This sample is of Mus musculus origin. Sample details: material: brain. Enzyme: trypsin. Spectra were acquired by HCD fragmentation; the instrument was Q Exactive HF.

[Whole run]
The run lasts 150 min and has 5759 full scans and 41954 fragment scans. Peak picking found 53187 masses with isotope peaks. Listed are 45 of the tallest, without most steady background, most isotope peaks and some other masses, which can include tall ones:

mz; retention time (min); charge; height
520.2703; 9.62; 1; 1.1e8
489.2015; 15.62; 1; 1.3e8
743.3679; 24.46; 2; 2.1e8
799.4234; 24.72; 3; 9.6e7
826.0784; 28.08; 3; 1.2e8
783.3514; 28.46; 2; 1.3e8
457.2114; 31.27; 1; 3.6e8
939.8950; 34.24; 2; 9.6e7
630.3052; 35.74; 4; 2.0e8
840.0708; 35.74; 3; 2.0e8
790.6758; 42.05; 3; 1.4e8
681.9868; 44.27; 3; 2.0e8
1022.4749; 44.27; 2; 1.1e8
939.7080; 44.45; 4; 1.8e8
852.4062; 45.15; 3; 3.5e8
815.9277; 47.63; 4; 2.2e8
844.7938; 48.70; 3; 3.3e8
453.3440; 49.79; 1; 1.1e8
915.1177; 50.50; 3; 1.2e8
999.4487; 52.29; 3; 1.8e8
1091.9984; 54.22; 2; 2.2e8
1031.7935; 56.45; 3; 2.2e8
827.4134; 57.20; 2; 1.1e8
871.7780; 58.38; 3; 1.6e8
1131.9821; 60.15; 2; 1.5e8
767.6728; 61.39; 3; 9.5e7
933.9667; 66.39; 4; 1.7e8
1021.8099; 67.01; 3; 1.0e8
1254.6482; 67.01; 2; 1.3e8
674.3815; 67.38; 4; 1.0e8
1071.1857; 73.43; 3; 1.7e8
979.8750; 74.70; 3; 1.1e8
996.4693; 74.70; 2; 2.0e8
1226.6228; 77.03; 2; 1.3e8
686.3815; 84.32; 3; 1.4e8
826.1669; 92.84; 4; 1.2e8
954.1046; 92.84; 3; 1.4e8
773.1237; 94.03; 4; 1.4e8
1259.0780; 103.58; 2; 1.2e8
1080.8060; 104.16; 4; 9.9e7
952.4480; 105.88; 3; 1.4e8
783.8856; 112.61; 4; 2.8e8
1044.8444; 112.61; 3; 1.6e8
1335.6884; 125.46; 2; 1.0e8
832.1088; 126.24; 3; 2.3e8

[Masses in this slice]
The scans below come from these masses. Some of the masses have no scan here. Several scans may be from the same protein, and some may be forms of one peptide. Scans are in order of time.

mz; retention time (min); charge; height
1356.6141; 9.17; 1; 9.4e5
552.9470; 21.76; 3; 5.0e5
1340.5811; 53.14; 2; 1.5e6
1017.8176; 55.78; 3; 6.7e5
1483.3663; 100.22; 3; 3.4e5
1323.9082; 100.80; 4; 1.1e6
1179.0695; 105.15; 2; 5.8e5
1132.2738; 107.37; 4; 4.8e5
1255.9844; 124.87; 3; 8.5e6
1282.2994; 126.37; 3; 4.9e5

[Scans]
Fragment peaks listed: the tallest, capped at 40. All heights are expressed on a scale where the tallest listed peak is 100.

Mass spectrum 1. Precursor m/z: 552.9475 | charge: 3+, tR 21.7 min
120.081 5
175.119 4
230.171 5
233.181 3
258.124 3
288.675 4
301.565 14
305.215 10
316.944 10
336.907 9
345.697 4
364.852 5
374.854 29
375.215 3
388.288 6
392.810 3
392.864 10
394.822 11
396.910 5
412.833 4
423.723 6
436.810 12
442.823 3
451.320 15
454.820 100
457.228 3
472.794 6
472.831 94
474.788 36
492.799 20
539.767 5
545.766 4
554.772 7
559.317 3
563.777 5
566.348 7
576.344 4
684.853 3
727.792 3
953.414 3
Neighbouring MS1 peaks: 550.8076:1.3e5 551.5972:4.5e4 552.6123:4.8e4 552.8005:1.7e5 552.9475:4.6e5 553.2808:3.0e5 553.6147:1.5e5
Best hit: [TMTpro]-RDNSS[Phospho]FDK[TMTpro], 50%; or [TMTpro]-RDNS[Phospho]SFDK[TMTpro], 40%
Source protein: R3H domain containing 1 (R3hdm1, E9Q9Q2)
Fragment assignments for the first candidate:
ion	m/z
Imm-F	120.081
b2^2+	288.675
cleaved tag	305.215
b3^2+	345.697
b5-H3PO4^2+	423.723
y1	451.320
b7-H3PO4^2+	554.772
b2-NH3	559.317
y2	566.348
b2	576.344

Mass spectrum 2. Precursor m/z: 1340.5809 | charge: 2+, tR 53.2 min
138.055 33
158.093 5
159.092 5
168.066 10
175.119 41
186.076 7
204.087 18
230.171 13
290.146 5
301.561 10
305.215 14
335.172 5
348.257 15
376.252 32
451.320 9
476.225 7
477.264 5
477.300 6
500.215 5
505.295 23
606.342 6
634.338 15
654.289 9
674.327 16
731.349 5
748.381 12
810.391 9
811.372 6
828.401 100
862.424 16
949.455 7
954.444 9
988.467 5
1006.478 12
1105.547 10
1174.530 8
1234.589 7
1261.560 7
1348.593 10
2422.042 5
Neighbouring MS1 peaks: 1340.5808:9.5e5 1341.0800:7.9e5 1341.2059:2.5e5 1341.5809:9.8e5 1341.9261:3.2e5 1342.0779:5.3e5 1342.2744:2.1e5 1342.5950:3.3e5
Best hit: [TMTpro]-AEENNSGVESSGYGS[Phospho]PGPTWDR, 99%
Source protein: ATP-dependent RNA helicase A (Dhx9, O70133)
Fragment assignments:
ion	m/z
y1-NH3	158.093
Imm-W	159.092
y1	175.119
y2	290.146
cleaved tag	305.215
a1	348.257
b1	376.252
y3	476.225
a2	477.300
internal PTWD	500.215
b2	505.295
a3	606.342
b3	634.338
internal PGPTWD	654.289
y5	674.327
y6	731.349
b4	748.381
y7-H2O	810.391
y7-NH3	811.372
y7	828.401
b5	862.424
b6	949.455
y9-H3PO4	954.444
b7-H2O	988.467
b7	1006.478
b8	1105.547
y11-H3PO4	1174.530
b9	1234.589
y12-H3PO4	1261.560
y13-H3PO4	1348.593

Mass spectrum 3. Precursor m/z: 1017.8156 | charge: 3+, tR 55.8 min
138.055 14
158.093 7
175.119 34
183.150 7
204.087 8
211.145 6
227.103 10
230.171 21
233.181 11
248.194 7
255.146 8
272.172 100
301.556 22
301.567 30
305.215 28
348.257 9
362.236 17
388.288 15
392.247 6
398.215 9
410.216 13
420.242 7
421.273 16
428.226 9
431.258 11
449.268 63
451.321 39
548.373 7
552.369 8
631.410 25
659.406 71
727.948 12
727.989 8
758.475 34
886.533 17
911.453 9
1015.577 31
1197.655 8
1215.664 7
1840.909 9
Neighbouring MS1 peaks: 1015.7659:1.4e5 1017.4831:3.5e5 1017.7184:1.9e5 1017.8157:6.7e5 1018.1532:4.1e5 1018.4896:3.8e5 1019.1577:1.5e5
Best hit: [TMTpro]-GSPIVQEPEEAS[Phospho]EPK[TMTpro]EESS[Phospho]PR selected as M+1, 90%; or [TMTpro]-GSPIVQEPEEAS[Phospho]EPK[TMTpro]EES[Phospho]SPR selected as M+1, 5%
Source protein: Ankyrin-2 (Ank2, Q8C8R3)
Fragment assignments for the first candidate:
ion	m/z
y1-NH3	158.093
y1	175.119
internal PI-CO	183.150
internal PI	211.145
internal EP	227.103
y2-NH3	255.146
y2	272.172
cleaved tag	305.215
b1	362.236
a2	421.273
y4-H3PO4	428.226
b2-H2O	431.258
b2	449.268
a4	631.410
b4	659.406
b5	758.475
b6	886.533
b7	1015.577
y8-H3PO4	1215.664

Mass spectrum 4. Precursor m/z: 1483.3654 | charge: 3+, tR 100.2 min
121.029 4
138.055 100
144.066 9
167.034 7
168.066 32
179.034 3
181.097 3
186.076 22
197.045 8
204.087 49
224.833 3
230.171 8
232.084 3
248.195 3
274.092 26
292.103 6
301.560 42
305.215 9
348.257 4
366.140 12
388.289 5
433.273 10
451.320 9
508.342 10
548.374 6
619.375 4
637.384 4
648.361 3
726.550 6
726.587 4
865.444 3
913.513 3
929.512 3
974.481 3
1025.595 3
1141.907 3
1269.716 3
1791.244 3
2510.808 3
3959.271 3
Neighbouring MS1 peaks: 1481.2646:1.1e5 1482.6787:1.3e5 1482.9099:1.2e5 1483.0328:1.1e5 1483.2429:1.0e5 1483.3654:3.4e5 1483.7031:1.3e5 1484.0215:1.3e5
Best hit: none found

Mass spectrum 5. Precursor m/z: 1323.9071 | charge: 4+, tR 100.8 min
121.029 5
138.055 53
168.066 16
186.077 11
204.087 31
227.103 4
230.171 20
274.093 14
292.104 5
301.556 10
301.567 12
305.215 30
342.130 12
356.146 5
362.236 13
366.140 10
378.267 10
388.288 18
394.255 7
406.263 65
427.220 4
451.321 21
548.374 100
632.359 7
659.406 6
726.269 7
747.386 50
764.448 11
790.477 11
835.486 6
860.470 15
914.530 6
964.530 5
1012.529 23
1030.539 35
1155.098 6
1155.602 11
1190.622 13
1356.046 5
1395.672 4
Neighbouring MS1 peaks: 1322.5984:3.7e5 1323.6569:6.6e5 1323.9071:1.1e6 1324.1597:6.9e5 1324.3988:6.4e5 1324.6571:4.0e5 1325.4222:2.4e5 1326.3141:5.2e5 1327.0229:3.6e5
Best hit: [TMTpro]-TPEDIST[Phospho]PPEGTK[TMTpro]PC[Carbamidomethyl]LQTPVTSERGS[Phospho]PIVQEPEEASEPK[TMTpro] selected as M+2, 25%; or [TMTpro]-TPEDIST[Phospho]PPEGTK[TMTpro]PC[Carbamidomethyl]LQT[Phospho]PVTSERGSPIVQEPEEASEPK[TMTpro] selected as M+2, 15%; or [TMTpro]-TPEDIS[Phospho]TPPEGTK[TMTpro]PC[Carbamidomethyl]LQTPVTSERGS[Phospho]PIVQEPEEASEPK[TMTpro] selected as M+2, 10%; or [TMTpro]-TPEDIS[Phospho]TPPEGTK[TMTpro]PC[Carbamidomethyl]LQT[Phospho]PVTSERGSPIVQEPEEASEPK[TMTpro] selected as M+2, 5%
Source protein: Ankyrin-2 (Ank2, Q8C8R3), if the peptide is right
Fragment assignments for the first candidate:
ion	m/z
internal PE	227.103
cleaved tag	305.215
internal PED	342.130
internal EPE	356.146
a1	378.267
b1	406.263
y1	451.321
y2	548.374
b3	632.359
y3-H2O	659.406
b4	747.386
y4	764.448
y5	835.486
b5	860.470
internal PPEGTK[TMTpro]	914.530
y6	964.530
b7-H3PO4	1030.539
y8	1190.622

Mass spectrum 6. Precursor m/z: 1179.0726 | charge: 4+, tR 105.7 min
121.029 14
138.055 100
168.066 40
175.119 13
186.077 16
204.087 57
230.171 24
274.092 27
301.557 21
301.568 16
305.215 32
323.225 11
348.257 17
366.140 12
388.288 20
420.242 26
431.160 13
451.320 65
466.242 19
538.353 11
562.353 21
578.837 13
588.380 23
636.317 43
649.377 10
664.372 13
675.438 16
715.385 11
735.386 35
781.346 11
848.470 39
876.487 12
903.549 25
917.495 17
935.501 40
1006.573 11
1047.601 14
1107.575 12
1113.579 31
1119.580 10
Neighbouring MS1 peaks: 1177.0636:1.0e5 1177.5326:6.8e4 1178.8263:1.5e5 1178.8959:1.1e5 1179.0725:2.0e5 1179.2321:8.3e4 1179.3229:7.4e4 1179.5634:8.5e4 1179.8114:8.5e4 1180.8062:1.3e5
Best hit: [TMTpro]-DSEVLSPM[Oxidation]ADES[Phospho]LAVSHK[TMTpro]DSLEAS[Phospho]PVLEDNSSHK[TMTpro] selected as M+1, 25%; or [TMTpro]-DSEVLSPM[Oxidation]ADESLAVS[Phospho]HK[TMTpro]DSLEAS[Phospho]PVLEDNSSHK[TMTpro] selected as M+1, 20%; or [TMTpro]-DSEVLSPM[Oxidation]ADESLAVSHK[TMTpro]DS[Phospho]LEAS[Phospho]PVLEDNSSHK[TMTpro] selected as M+1, 20%; or [TMTpro]-DSEVLSPM[Oxidation]ADES[Phospho]LAVS[Phospho]HK[TMTpro]DSLEASPVLEDNSSHK[TMTpro] selected as M+1, 5%
Source protein: Ankyrin-2 (Ank2, Q8C8R3), if the peptide is right
Fragment assignments for the first candidate:
ion	m/z
cleaved tag	305.215
b1	420.242
internal PM[Oxidation]AD	431.160
y1	451.320
y2	588.380
b3	636.317
y10^2+	715.385
b4	735.386
b5	848.470
y5	876.487
b6-H2O	917.495
b6	935.501

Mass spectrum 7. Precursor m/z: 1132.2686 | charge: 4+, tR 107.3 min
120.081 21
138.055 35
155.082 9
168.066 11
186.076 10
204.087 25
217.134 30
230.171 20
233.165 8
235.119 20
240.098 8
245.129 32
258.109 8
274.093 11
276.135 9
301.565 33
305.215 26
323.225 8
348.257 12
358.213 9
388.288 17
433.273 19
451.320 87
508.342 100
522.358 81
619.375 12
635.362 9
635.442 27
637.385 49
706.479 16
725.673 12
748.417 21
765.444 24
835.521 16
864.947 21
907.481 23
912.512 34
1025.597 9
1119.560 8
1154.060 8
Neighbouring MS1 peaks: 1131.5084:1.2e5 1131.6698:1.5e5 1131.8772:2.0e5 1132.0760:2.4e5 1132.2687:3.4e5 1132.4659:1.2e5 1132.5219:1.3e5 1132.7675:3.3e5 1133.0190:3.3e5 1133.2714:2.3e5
Best hit: [TMTpro]-QSQGTTPDTT[Phospho]PARTPTEEGT[Phospho]PTS[Phospho]EQNPFLFQEGK[TMTpro], 10%; or [TMTpro]-QSQGTTPDTT[Phospho]PART[Phospho]PTEEGT[Phospho]PTSEQNPFLFQEGK[TMTpro], 10%; or [TMTpro]-QSQGTTPDTT[Phospho]PARTPT[Phospho]EEGT[Phospho]PTSEQNPFLFQEGK[TMTpro], 5%; or [TMTpro]-QSQGTTPDTT[Phospho]PARTPTEEGT[Phospho]PT[Phospho]SEQNPFLFQEGK[TMTpro], 5%
Source protein: Ankyrin-2 (Ank2, Q8C8R3), if the peptide is right
Fragment assignments for the first candidate:
ion	m/z
Imm-F	120.081
internal PF-CO	217.134
internal EQ-H2O	240.098
internal PF	245.129
internal EQ	258.109
internal FQ	276.135
cleaved tag	305.215
internal PFL	358.213
b1	433.273
y1	451.320
y2	508.342
y3-H2O	619.375
y8^2+	635.362
y3	637.385
y4-NH3	748.417
y4	765.444
b14-H3PO4^2+	864.947
b6	907.481
y5	912.512
y6	1025.597
b8	1119.560

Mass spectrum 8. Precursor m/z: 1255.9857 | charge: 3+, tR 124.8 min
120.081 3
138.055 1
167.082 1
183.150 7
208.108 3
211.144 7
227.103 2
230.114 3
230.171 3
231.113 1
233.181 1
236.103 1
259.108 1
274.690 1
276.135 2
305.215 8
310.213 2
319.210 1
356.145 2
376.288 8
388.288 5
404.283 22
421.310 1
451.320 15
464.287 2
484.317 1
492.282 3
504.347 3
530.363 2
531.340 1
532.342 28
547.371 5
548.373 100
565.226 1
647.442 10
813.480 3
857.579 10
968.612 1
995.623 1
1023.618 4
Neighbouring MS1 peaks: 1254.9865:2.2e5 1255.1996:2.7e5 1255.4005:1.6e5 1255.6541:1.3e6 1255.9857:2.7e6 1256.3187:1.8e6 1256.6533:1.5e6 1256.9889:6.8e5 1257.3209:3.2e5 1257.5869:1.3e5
Best hit: [TMTpro]-VQPPSPLPSSIDSNSS[Phospho]PEEATQFQPIVPK[TMTpro] selected as M+1, 40%; or [TMTpro]-VQPPSPLPS[Phospho]SIDSNSSPEEATQFQPIVPK[TMTpro] selected as M+1, 10%; or [TMTpro]-VQPPSPLPSS[Phospho]IDSNSSPEEATQFQPIVPK[TMTpro] selected as M+1, 10%; or [TMTpro]-VQPPSPLPSSIDSNSSPEEAT[Phospho]QFQPIVPK[TMTpro] selected as M+1, 10%
Source protein: Ankyrin-2 (Ank2, Q8C8R3), if the peptide is right
Fragment assignments for the first candidate:
ion	m/z
Imm-F	120.081
internal PL-CO	183.150
internal PL	211.144
internal PE	227.103
internal TQ	230.114
y2^2+	274.690
internal QF	276.135
cleaved tag	305.215
internal PIV	310.213
internal PEE	356.145
a1	376.288
b1	404.283
y1	451.320
internal PPSPL	492.282
a2	504.347
y2-H2O	530.363
b2	532.342
y2	548.373
y3	647.442
b5	813.480
y5	857.579
y6-NH3	968.612
a7	995.623
b7	1023.618

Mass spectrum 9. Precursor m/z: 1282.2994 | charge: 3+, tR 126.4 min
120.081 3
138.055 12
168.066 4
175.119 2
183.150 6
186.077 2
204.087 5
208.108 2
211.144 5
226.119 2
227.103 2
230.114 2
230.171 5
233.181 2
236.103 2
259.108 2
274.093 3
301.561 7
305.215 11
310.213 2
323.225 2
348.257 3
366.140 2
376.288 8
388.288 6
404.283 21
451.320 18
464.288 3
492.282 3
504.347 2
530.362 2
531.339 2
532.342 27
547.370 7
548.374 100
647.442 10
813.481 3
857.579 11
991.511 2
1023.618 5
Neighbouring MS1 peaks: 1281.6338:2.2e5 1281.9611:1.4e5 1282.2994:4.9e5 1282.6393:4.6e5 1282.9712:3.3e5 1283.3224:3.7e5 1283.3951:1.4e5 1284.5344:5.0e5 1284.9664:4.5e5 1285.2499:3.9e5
Best hit: [TMTpro]-VQPPSPLPS[Phospho]SIDSNSS[Phospho]PEEATQFQPIVPK[TMTpro], 15%; or [TMTpro]-VQPPSPLPSS[Phospho]IDSNSS[Phospho]PEEATQFQPIVPK[TMTpro], 15%; or [TMTpro]-VQPPSPLPSSIDS[Phospho]NSS[Phospho]PEEATQFQPIVPK[TMTpro], 10%; or [TMTpro]-VQPPSPLPSSIDSNS[Phospho]S[Phospho]PEEATQFQPIVPK[TMTpro], 10%
Source protein: Ankyrin-2 (Ank2, Q8C8R3), if the peptide is right
Fragment assignments for the first candidate:
ion	m/z
Imm-F	120.081
internal PL-CO	183.150
internal PL	211.144
internal QP	226.119
internal PE	227.103
internal TQ	230.114
cleaved tag	305.215
internal PIV	310.213
a1	376.288
b1	404.283
y1	451.320
internal PPSPL	492.282
a2	504.347
y2-H2O	530.362
b2	532.342
y2	548.374
y3	647.442
b5	813.481
y5	857.579
b7	1023.618

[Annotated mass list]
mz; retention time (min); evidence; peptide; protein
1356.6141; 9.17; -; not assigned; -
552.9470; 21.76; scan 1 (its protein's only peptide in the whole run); [TMTpro]-RDNSS[Phospho]FDK[TMTpro] (site uncertain); R3hdm1 (rests on one peptide)
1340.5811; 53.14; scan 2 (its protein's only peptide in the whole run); [TMTpro]-AEENNSGVESSGYGS[Phospho]PGPTWDR; Dhx9 (rests on one peptide)
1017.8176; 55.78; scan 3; [TMTpro]-GSPIVQEPEEAS[Phospho]EPK[TMTpro]EESS[Phospho]PR selected as M+1 (site uncertain); Ank2
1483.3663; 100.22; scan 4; not assigned; -
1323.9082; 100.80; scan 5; [TMTpro]-TPEDIST[Phospho]PPEGTK[TMTpro]PC[Carbamidomethyl]LQTPVTSERGS[Phospho]PIVQEPEEASEPK[TMTpro] selected as M+2 (only a guess); Ank2, if the peptide is right
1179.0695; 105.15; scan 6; [TMTpro]-DSEVLSPM[Oxidation]ADES[Phospho]LAVSHK[TMTpro]DSLEAS[Phospho]PVLEDNSSHK[TMTpro] selected as M+1 (only a guess); Ank2, if the peptide is right
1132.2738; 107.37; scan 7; [TMTpro]-QSQGTTPDTT[Phospho]PARTPTEEGT[Phospho]PTS[Phospho]EQNPFLFQEGK[TMTpro] (only a guess); Ank2, if the peptide is right
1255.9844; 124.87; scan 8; [TMTpro]-VQPPSPLPSSIDSNSS[Phospho]PEEATQFQPIVPK[TMTpro] selected as M+1 (only a guess); Ank2, if the peptide is right
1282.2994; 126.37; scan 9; [TMTpro]-VQPPSPLPS[Phospho]SIDSNSS[Phospho]PEEATQFQPIVPK[TMTpro] (only a guess); Ank2, if the peptide is right